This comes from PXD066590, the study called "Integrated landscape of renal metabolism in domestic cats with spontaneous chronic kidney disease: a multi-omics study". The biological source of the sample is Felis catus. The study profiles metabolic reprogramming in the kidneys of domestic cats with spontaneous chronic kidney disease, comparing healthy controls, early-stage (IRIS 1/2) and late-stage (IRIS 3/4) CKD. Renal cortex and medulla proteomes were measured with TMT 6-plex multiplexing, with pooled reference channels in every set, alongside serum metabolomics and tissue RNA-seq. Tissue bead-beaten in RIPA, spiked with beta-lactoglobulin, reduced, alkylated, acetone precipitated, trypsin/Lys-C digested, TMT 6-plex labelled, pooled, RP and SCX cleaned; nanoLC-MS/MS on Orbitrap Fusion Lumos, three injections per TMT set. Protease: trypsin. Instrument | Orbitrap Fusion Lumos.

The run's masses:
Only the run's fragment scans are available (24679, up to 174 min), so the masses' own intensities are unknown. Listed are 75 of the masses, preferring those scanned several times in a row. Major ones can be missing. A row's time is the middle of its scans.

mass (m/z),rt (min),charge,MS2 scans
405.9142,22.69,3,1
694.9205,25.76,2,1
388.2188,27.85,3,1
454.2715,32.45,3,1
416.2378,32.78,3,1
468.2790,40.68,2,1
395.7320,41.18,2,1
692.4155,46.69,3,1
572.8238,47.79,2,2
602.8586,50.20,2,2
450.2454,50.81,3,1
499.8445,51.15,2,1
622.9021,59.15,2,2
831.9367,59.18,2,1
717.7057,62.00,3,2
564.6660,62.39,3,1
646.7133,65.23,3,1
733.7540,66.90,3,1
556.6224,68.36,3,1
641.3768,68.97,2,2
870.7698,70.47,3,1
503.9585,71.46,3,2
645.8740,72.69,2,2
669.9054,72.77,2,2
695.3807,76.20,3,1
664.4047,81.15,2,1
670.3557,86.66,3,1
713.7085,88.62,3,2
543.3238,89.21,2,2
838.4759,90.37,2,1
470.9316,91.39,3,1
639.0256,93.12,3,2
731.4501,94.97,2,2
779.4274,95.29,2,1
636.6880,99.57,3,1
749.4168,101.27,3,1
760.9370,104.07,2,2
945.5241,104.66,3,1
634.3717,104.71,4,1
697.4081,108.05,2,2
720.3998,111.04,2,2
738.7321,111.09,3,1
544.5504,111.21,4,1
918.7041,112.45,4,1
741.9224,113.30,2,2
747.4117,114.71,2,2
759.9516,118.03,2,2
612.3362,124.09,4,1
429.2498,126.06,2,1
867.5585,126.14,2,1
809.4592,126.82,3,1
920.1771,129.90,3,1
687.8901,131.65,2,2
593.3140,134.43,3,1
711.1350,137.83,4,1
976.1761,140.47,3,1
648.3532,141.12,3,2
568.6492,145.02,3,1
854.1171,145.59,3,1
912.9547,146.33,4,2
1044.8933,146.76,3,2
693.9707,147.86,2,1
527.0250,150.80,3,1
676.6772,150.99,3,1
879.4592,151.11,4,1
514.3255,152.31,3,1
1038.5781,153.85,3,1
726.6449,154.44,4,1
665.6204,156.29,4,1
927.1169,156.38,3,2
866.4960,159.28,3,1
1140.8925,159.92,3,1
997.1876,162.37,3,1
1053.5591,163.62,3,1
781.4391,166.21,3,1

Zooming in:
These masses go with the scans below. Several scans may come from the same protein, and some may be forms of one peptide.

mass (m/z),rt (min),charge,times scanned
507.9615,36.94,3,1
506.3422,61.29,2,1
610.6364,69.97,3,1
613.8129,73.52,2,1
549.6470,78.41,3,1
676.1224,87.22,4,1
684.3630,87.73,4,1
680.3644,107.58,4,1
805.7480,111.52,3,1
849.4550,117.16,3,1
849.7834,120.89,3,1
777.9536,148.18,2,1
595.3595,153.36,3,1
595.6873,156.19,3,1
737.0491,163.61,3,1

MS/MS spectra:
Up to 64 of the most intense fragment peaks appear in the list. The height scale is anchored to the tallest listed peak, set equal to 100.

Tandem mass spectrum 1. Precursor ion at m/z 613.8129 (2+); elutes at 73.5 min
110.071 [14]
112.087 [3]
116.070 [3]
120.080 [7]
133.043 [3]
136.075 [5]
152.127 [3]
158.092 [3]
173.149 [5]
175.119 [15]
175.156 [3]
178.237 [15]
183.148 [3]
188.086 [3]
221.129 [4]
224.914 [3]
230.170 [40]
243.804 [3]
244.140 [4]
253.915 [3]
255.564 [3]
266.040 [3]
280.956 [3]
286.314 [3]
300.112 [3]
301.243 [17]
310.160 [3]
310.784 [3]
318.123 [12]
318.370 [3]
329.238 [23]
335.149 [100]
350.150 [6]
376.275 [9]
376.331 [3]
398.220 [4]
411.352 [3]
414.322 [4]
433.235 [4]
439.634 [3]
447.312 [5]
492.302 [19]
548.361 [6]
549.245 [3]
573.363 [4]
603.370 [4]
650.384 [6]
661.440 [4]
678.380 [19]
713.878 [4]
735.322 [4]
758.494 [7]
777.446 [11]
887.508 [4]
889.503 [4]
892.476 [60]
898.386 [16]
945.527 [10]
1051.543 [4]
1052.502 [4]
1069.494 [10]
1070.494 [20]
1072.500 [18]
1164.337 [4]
Interpretation: (tmt)-VYWVDC(cam)R
Match confidence: very high
From: EGF-like domain-containing protein (LRP2, A0ABI8A380)
Interpreted peaks:
112.087	imm R-NH3
133.043	imm C(cam)
136.075	imm Y
158.092	y1-NH3
175.119	y1
230.170	cleaved tag
301.243	a1
318.123	y2-NH3
329.238	b1
335.149	y2
350.150	int(YW)
492.302	b2
549.245	y4
650.384	a3
678.380	b3
735.322	y5
777.446	b4
892.476	b5
898.386	y6
1052.502	b6

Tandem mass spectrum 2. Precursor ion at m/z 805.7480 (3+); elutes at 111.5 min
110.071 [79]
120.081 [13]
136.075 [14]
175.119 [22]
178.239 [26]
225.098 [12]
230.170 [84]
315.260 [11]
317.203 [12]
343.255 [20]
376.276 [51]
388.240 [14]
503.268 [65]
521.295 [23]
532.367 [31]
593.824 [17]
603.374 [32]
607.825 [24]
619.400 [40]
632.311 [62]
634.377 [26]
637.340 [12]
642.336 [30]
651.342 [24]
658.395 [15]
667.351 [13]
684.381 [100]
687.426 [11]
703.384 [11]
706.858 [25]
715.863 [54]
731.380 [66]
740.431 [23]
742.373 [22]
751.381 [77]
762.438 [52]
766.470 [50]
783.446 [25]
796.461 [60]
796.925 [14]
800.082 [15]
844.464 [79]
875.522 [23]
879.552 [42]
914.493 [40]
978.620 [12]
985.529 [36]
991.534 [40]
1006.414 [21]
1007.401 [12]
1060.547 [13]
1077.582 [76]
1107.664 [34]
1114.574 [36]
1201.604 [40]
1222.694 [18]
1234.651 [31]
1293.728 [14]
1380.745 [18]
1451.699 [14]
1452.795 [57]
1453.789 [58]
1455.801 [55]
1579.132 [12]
Interpretation: (tmt)-GFSLQLSDHSEAMVPVAGQGR
Match confidence: very high
From: EGF-like domain-containing protein (LRP2, A0ABI8A380)
Interpreted peaks:
110.071	imm H
120.081	imm F
175.119	y1
225.098	int(HS)
230.170	cleaved tag
521.295	b3
607.825	b9^2
634.377	b4
642.336	b10-H2O^2
651.342	b10^2
667.351	y7-NH3
684.381	y7
706.858	b11-H2O^2
715.863	b11^2
742.373	b12-H2O^2
751.381	b12^2
762.438	b5
783.446	y8
800.082	precursor-NH3^3
875.522	b6
914.493	y9
985.529	y10
1060.547	b8-NH3
1077.582	b8
1114.574	y11
1201.604	y12

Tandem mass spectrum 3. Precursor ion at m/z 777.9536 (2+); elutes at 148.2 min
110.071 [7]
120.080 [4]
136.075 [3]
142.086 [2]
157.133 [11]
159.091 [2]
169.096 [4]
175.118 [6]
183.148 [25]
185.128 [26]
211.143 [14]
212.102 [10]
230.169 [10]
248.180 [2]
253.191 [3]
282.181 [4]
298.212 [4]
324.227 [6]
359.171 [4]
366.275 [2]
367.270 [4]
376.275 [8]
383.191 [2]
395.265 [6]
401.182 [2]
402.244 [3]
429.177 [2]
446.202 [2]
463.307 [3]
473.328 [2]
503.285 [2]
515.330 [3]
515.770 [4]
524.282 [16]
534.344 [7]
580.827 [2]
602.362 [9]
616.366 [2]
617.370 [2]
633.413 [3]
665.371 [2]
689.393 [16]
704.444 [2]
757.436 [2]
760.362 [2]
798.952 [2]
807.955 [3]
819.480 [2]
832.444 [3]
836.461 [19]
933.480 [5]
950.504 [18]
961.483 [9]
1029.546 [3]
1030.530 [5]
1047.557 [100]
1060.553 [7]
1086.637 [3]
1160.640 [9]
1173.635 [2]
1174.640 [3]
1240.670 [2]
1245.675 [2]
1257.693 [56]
Interpretation: IALPLPNFSSLNLR
Match confidence: very high
From: Vimentin (VIM, A0ABI7YXG4)
Interpreted peaks:
120.080	imm F
157.133	a2
175.118	y1
183.148	int(LP-CO)
185.128	b2
211.143	int(LP)
212.102	int(PN)
282.181	int(ALP)
298.212	b3
324.227	int(LPL)
359.171	int(PNF)
367.270	a4
395.265	b4
402.244	y3
446.202	int(PNFS)
515.330	y4
515.770	y9-NH3^2
524.282	y9^2
580.827	y10^2
602.362	y5
689.393	y6
836.461	y7
933.480	y8-NH3
950.504	y8
1029.546	y9-H2O
1030.530	y9-NH3
1047.557	y9
1160.640	y10
1240.670	y11-NH3
1257.693	y11

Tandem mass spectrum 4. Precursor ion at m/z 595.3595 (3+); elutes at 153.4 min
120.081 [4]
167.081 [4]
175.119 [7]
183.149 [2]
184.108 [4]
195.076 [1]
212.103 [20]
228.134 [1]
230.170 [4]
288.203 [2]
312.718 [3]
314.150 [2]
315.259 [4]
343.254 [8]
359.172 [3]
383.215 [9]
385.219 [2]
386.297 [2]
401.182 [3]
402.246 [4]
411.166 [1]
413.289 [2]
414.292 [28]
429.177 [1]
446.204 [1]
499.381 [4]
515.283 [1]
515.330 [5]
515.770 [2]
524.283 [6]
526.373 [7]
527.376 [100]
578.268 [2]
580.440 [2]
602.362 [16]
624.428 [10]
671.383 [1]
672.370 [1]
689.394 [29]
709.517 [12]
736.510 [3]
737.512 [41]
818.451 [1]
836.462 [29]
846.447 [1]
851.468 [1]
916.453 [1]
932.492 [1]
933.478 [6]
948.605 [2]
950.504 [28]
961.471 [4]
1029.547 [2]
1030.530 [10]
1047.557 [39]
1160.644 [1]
Against scan 3, the neutral mass is about 229.16 Da heavier. Shared peaks include that scan's y4, y5, y6, y7, y8, y9, y9^2 and y10. Moved by the same mass: scan 3's b2 to 414.292, b3 to 527.376, b4 to 624.428.
Interpretation: (tmt)-IALPLPNFSSLNLR
Match confidence: very high
From: Vimentin (VIM, A0ABI7YXG4)
Interpreted peaks:
120.081	imm F
175.119	y1
184.108	int(PN-CO)
212.103	int(PN)
228.134	int(LN)
230.170	cleaved tag
288.203	y2
315.259	a1
343.254	b1
359.172	int(PNF)
385.219	y3-NH3
386.297	a2
402.246	y3
414.292	b2
446.204	int(PNFS)
499.381	a3
515.283	y9-H2O^2
515.330	y4
515.770	y9-NH3^2
524.283	y9^2
527.376	b3
602.362	y5
624.428	b4
671.383	y6-H2O
672.370	y6-NH3
689.394	y6
709.517	a5
737.512	b5
818.451	y7-H2O
836.462	y7
932.492	y8-H2O
933.478	y8-NH3
948.605	b7
950.504	y8
1029.547	y9-H2O
1030.530	y9-NH3
1047.557	y9
1160.644	y10

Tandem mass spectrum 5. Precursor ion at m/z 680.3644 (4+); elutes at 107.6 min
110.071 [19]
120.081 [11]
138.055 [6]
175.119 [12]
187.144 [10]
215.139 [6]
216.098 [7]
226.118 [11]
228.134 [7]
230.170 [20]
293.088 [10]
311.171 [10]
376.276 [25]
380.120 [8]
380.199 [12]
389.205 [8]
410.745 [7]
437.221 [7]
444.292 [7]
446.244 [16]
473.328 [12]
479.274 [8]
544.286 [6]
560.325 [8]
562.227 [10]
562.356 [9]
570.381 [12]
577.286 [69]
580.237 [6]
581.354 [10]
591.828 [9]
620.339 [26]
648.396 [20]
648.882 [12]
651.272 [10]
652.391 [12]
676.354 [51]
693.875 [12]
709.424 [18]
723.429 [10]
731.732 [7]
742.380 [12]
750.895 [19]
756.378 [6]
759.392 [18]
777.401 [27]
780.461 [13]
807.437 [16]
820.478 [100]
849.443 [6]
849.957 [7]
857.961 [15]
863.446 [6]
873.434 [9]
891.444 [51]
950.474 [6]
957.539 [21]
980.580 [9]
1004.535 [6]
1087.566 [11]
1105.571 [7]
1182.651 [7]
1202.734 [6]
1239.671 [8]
Interpretation: (tmt)-DTMVTNLTLNFGPQHPAAHGVLR
Match confidence: very high
From: NADH dehydrogenase [ubiquinone] iron-sulfur protein 2, mitochondrial (NDUFS2, A0ABI7XZL4)
Interpreted peaks:
110.071	imm H
120.081	imm F
175.119	y1
187.144	int(LT-CO)
215.139	int(LT)
216.098	int(TN)
226.118	int(PQ)
228.134	int(NL)
230.170	cleaved tag
410.745	y8^2
444.292	y4
446.244	b2
479.274	y9^2
577.286	b3
581.354	y5
591.828	y11^2
620.339	y12^2
652.391	y6
676.354	b4
693.875	y13^2
723.429	y7
742.380	y14-NH3^2
750.895	y14^2
759.392	b5-H2O
777.401	b5
807.437	y15^2
820.478	y8
849.443	y16-NH3^2
857.961	y16^2
863.446	a6
873.434	b6-H2O
891.444	b6
957.539	y9
1004.535	b7
1087.566	b8-H2O
1105.571	b8
1182.651	y11
1239.671	y12

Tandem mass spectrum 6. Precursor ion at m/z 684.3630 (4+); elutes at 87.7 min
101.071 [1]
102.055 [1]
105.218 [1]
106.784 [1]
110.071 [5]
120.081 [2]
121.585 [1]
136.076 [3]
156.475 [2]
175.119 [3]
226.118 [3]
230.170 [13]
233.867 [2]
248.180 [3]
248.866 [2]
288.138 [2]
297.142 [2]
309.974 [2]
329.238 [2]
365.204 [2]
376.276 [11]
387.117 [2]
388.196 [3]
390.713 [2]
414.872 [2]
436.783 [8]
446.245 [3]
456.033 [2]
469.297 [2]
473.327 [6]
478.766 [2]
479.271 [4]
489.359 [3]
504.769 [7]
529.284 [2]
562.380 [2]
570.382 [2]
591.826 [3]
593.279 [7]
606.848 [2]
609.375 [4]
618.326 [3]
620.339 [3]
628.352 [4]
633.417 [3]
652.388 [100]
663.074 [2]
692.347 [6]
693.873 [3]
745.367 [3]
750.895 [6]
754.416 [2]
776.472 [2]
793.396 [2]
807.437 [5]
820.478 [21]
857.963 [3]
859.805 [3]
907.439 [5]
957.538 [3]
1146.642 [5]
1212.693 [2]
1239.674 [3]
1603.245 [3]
Relative to scan 5, the neutral mass is about 15.99 Da heavier. The peaks in common include scan 5's y9^2, y11^2, y12, y12^2, y13^2, y14^2, y15^2 and y16^2. Moved by the same mass: that scan's b3 to 593.279, b4 to 692.347, b5 to 793.396, b6 to 907.439.
Interpretation: (tmt)-DTM(ox)VTNLTLNFGPQHPAAHGVLR
Match confidence: very high
From: NADH dehydrogenase [ubiquinone] iron-sulfur protein 2, mitochondrial (NDUFS2, A0ABI7XZL4)
Interpreted peaks:
101.071	imm Q
110.071	imm H
120.081	imm F
175.119	y1
226.118	int(PQ)
230.170	cleaved tag
446.245	b2
479.271	y9^2
529.284	b3-CH4SO
591.826	y11^2
593.279	b3
620.339	y12^2
628.352	b4-CH4SO
652.388	y6
692.347	b4
693.873	y13^2
750.895	y14^2
793.396	b5
807.437	y15^2
820.478	y8
857.963	y16^2
907.439	b6
957.538	y9
1239.674	y12

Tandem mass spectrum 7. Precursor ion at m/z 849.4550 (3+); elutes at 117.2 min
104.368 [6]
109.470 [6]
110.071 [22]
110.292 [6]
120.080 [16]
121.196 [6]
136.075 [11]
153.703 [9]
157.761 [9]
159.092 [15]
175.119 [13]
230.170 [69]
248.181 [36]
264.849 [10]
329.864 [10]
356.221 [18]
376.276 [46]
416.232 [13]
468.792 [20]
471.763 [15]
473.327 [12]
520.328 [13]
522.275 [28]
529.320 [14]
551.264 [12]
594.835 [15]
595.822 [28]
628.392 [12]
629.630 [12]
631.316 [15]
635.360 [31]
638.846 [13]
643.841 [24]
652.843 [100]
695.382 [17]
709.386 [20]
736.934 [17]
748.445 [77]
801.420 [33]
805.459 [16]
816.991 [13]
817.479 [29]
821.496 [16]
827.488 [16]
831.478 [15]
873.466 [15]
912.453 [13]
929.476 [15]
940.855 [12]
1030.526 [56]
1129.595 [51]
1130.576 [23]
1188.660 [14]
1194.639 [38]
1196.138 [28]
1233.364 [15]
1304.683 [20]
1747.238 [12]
Interpretation: (tmt)-IRPDGSSFTNIVTQGIGENGVR
Match confidence: high
From: EGF-like domain-containing protein (LRP2, A0ABI8A380)
Interpreted peaks:
120.080	imm F
175.119	y1
230.170	cleaved tag
356.221	b4^2
471.763	b7^2
595.822	b9^2
631.316	y6
643.841	b10-H2O^2
652.843	b10^2
709.386	b11^2
801.420	y8
873.466	b14^2
912.453	y9-NH3
929.476	y9
1030.526	y10
1129.595	y11
1304.683	b10

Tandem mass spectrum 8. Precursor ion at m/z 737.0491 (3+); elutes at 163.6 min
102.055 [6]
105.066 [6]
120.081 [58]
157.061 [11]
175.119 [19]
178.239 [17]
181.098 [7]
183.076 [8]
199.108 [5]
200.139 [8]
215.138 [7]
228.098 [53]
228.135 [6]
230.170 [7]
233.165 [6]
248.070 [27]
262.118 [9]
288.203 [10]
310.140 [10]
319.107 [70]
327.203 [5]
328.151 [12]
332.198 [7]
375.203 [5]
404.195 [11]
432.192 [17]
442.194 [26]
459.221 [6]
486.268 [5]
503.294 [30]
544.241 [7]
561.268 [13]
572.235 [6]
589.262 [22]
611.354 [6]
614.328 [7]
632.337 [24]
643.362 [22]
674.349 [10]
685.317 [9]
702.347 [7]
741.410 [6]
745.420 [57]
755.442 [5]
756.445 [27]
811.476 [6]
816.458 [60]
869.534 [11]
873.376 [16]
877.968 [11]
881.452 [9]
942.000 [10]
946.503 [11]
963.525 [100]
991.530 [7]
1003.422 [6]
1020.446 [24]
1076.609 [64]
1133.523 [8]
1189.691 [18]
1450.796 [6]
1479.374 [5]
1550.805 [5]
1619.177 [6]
Interpretation: SC(cam)AIPTENFLIFALENTLR
Match confidence: very high
From: EGF-like domain-containing protein (LRP2, A0ABI8A380)
Interpreted peaks:
102.055	imm E
120.081	imm F
175.119	y1
181.098	int(PT-H2O)
199.108	int(PT)
215.138	int(TL)
248.070	b2
262.118	int(NF)
288.203	y2
310.140	int(PTE-H2O)
319.107	b3
328.151	int(PTE)
332.198	int(IFA)
375.203	int(NFL)
404.195	a4
432.192	b4
442.194	int(PTEN)
486.268	y4-NH3
503.294	y4
589.262	int(PTENF)
614.328	y5-H2O
632.337	y5
702.347	int(PTENFL)
745.420	y6
816.458	y7
873.376	b8
946.503	y8-NH3
963.525	y8
1003.422	b9-NH3
1020.446	b9
1076.609	y9
1133.523	b10
1189.691	y10
1450.796	y12

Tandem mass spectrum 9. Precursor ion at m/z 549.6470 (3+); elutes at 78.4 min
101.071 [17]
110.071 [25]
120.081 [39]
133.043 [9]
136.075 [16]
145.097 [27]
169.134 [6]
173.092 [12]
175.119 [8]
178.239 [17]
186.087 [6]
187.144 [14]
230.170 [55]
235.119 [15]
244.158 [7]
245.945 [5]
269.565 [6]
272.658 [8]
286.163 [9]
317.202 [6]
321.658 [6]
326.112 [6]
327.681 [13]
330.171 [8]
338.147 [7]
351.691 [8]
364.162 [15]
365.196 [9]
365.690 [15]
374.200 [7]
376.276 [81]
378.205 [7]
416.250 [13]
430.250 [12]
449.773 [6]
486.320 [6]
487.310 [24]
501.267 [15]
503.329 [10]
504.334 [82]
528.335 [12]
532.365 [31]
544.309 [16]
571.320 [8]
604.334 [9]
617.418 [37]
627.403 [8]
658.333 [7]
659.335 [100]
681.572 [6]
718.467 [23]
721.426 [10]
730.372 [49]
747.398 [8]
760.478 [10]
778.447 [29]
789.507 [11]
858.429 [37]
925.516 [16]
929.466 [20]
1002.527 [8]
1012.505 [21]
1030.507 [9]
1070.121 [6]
Interpretation: (tmt)-WQDAQATLQK(tmt)
Match confidence: very high
From: Sorting nexin-1 (SNX1, A0ABI8A4Z1)
Interpreted peaks:
101.071	imm Q
145.097	int(AT-CO)
173.092	int(AT)
230.170	cleaved tag
244.158	y2-NH3^2
376.276	y1
416.250	b1
486.320	y2-H2O
487.310	y2-NH3
504.334	y2
544.309	b2
617.418	y3
659.335	b3
718.467	y4
730.372	b4
789.507	y5
858.429	b5
929.466	b6
1002.527	a7
1012.505	b7-H2O
1030.507	b7

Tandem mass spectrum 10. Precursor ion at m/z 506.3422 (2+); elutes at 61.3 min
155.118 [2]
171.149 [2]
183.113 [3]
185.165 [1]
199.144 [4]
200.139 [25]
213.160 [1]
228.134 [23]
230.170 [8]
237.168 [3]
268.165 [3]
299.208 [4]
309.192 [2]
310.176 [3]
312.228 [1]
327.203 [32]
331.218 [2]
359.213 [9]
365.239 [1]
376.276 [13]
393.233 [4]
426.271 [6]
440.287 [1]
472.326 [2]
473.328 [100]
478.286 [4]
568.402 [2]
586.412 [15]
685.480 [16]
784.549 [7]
Interpretation: no reliable match

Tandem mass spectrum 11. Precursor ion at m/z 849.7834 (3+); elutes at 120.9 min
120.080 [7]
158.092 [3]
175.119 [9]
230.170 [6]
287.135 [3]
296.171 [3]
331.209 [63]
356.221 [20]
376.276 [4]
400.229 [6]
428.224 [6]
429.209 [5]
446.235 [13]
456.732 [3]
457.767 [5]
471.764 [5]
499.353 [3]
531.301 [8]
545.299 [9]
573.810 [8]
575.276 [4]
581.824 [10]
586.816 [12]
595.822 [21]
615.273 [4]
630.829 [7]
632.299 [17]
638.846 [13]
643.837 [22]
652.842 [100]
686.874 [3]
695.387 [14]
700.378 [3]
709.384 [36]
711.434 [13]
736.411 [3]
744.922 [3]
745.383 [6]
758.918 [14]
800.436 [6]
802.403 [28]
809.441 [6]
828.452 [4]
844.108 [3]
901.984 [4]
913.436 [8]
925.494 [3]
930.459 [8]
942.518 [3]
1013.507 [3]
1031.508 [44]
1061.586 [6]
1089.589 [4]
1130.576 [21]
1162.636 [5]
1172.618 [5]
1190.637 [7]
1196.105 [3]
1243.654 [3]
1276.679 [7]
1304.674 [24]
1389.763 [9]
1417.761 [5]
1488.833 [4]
Compared with scan 7, the neutral mass is about 0.99 Da heavier. Recurring here: scan 7's b4^2, b7^2, b9^2, b10, b10^2, b11^2 and y1. Shifted by that mass: scan 7's y6 to 632.299, y8 to 802.403, y9 to 930.459, y10 to 1031.508, y11 to 1130.576.
Interpretation: (tmt)-IRPDGSSFTNIVTQGIGEN(deam)GVR
Match confidence: very high
From: EGF-like domain-containing protein (LRP2, A0ABI8A380)
Interpreted peaks:
120.080	imm F
158.092	y1-NH3
175.119	y1
230.170	cleaved tag
287.135	int(TQG)
331.209	y3
356.221	b4^2
428.224	y4-H2O
429.209	y4-NH3
446.235	y4
456.732	y9-H2O^2
471.764	b7^2
499.353	b2
545.299	b8^2
575.276	y5
586.816	b9-H2O^2
595.822	b9^2
615.273	y6-NH3
632.299	y6
643.837	b10-H2O^2
652.842	b10^2
700.378	b11-H2O^2
709.384	b11^2
711.434	b4
745.383	y7
758.918	b12^2
800.436	b13-H2O^2
802.403	y8
809.441	b13^2
844.108	precursor-NH3^3
901.984	b15^2
913.436	y9-NH3
925.494	b7-NH3
930.459	y9
942.518	b7
1013.507	y10-H2O
1031.508	y10
1061.586	a8
1089.589	b8
1130.576	y11
1162.636	a9
1172.618	b9-H2O
1190.637	b9
1243.654	y12
1276.679	a10
1304.674	b10
1389.763	a11
1417.761	b11

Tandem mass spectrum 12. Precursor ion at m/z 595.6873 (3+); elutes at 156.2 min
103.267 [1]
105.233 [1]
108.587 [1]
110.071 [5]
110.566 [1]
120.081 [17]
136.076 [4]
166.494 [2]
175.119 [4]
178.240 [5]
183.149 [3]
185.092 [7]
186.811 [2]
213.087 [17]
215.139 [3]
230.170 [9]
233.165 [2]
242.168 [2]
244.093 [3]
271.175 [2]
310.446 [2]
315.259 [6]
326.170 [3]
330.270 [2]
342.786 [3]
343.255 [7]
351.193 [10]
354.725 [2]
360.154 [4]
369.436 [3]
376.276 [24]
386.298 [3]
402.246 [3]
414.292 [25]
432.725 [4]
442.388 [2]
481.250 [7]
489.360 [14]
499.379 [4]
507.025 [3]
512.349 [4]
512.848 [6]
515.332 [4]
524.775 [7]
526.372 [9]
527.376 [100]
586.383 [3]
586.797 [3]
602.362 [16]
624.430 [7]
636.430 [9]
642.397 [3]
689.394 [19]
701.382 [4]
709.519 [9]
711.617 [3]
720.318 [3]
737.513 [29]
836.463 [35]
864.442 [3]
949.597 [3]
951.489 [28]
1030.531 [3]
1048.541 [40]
Compared with scan 4, this peptide measures about 0.98 Da heavier. Shared peaks include scan 4's b4, b5, y1, y3, y4, y5, y6 and y7. Moved by the same mass, divided by the ion's charge: scan 4's b7 to 949.597, y8 to 951.489, y9 to 1048.541, y9^2 to 524.775.
Interpretation: (tmt)-IALPLPN(deam)FSSLNLR
Match confidence: very high
From: Vimentin (VIM, A0ABI7YXG4)
Interpreted peaks:
120.081	imm F
175.119	y1
185.092	int(PN(deam)-CO)
213.087	int(PN(deam))
230.170	cleaved tag
271.175	y2-NH3
315.259	a1
326.170	int(LPN(deam))
343.255	b1
360.154	int(PN(deam)F)
386.298	a2
402.246	y3
414.292	b2
499.379	a3
515.332	y4
524.775	y9^2
527.376	b3
602.362	y5
624.430	b4
689.394	y6
709.519	a5
737.513	b5
836.463	y7
949.597	b7
951.489	y8
1030.531	y9-H2O
1048.541	y9

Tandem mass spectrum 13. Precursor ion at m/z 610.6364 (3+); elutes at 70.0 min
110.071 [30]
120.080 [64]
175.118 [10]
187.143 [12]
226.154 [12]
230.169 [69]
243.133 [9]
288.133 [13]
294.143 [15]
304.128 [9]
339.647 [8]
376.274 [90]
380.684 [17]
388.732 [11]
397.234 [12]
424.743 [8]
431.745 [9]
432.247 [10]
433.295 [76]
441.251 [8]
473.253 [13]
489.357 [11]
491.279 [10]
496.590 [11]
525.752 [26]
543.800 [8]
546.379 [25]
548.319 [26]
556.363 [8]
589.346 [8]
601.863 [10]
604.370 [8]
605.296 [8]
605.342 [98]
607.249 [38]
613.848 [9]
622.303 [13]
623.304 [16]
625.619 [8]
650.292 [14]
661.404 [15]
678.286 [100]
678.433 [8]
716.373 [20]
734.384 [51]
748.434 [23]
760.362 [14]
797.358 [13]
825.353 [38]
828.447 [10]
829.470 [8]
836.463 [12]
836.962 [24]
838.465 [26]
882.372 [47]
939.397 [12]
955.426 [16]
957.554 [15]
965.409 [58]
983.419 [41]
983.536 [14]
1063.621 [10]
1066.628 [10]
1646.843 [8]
Interpretation: (tmt)-C(cam)GC(cam)AFGTLEGDGK(tmt)
Match confidence: very high
From: EGF-like domain-containing protein (LRP2, A0ABI8A380)
Interpreted peaks:
120.080	imm F
230.169	cleaved tag
243.133	int(LE)
376.274	y1
433.295	y2
548.319	y3
605.342	y4
607.249	b3
650.292	a4
678.286	b4
716.373	y5-H2O
734.384	y5
797.358	a5
825.353	b5
882.372	b6
955.426	a7
965.409	b7-H2O
983.419	b7

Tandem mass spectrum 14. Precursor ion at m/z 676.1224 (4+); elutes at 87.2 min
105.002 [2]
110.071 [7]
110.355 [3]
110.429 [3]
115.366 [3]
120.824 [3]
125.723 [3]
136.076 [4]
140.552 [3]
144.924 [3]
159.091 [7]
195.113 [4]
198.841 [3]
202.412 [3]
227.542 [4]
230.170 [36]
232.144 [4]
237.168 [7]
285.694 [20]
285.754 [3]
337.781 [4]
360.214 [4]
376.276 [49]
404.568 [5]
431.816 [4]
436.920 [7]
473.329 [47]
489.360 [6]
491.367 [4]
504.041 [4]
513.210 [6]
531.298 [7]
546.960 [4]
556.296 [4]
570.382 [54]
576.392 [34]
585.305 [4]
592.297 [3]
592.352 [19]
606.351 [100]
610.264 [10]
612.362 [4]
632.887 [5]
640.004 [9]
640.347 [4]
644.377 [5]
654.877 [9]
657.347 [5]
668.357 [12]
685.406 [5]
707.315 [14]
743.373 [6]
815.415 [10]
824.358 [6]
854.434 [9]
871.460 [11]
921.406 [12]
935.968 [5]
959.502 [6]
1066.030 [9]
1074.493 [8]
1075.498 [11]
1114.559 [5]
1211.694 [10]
Interpretation: (tmt)-ETAHWK(tmt)PPPWNDVDPPK(tmt)
Match confidence: very high
From: NADH dehydrogenase [ubiquinone] iron-sulfur protein 2, mitochondrial (NDUFS2, A0ABI7XZL4)
Interpreted peaks:
110.071	imm H
159.091	imm W
195.113	int(PP)
230.170	cleaved tag
237.168	y2^2
285.694	y3^2
376.276	y1
404.568	b6^3
436.920	b7^3
473.329	y2
513.210	int(PWND)
531.298	b3
570.382	y3
606.351	b6^2
610.264	int(PPWND)
640.004	b12^3
654.877	b7^2
668.357	b4
685.406	y4
707.315	int(PPPWND)
854.434	b5
959.502	b12^2
1211.694	b6

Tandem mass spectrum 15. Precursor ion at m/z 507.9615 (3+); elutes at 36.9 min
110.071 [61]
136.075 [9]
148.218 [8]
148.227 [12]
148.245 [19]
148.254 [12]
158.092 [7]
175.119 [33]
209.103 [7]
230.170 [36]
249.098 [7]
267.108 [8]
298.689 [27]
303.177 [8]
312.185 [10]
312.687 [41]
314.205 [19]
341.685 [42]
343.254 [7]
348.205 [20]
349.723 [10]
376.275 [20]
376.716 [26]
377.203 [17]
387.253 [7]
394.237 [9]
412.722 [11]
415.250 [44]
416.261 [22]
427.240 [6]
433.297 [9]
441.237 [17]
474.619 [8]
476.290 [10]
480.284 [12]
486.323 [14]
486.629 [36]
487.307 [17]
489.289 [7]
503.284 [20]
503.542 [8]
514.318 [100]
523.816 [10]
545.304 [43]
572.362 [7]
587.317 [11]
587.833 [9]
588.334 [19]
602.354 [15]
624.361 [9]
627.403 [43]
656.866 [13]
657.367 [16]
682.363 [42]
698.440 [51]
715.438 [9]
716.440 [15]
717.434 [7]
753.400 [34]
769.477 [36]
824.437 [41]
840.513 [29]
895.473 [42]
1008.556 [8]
Interpretation: (tmt)-GQVLAAAHELQR
Match confidence: very high
From: Spectrin beta chain (SPTBN2, A0ABI8ASC8)
Interpreted peaks:
110.071	imm H
158.092	y1-NH3
175.119	y1
209.103	int(AH)
230.170	cleaved tag
249.098	int(HE-H2O)
267.108	int(HE)
303.177	y2
341.685	y5^2
377.203	y6^2
387.253	a2
412.722	y7^2
415.250	b2
416.261	y3
480.284	b8-H2O^2
486.323	a3
489.289	b8^2
514.318	b3
545.304	y4
627.403	b4
682.363	y5
698.440	b5
753.400	y6
769.477	b6
824.437	y7
840.513	b7
895.473	y8
1008.556	y9

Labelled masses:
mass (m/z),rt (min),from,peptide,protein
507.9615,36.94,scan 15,(tmt)-GQVLAAAHELQR,SPTBN2
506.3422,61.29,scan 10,no label,-
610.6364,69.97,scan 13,(tmt)-C(cam)GC(cam)AFGTLEGDGK(tmt),LRP2
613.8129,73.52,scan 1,(tmt)-VYWVDC(cam)R,LRP2
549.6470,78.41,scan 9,(tmt)-WQDAQATLQK(tmt),SNX1
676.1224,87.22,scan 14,(tmt)-ETAHWK(tmt)PPPWNDVDPPK(tmt),NDUFS2
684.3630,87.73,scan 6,(tmt)-DTM(ox)VTNLTLNFGPQHPAAHGVLR,NDUFS2
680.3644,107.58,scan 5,(tmt)-DTMVTNLTLNFGPQHPAAHGVLR,NDUFS2
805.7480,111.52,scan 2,(tmt)-GFSLQLSDHSEAMVPVAGQGR,LRP2
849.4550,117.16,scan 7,(tmt)-IRPDGSSFTNIVTQGIGENGVR,LRP2
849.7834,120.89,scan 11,(tmt)-IRPDGSSFTNIVTQGIGEN(deam)GVR,LRP2
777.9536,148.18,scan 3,IALPLPNFSSLNLR,VIM
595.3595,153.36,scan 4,(tmt)-IALPLPNFSSLNLR,VIM
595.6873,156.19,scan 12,(tmt)-IALPLPN(deam)FSSLNLR,VIM
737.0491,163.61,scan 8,SC(cam)AIPTENFLIFALENTLR,LRP2

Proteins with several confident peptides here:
- Scans 1, 2, 7, 8, 11 and 13: 5 peptides of EGF-like domain-containing protein (LRP2, A0ABI8A380). These scans cover residues 569-575, 2076-2096, 2128-2149 and 2369-2400 of its 4651 residues.
- Scans 5, 6 and 14: 2 peptides of NADH dehydrogenase [ubiquinone] iron-sulfur protein 2, mitochondrial (NDUFS2, A0ABI7XZL4). These scans cover residues 83-122 of its 489 residues.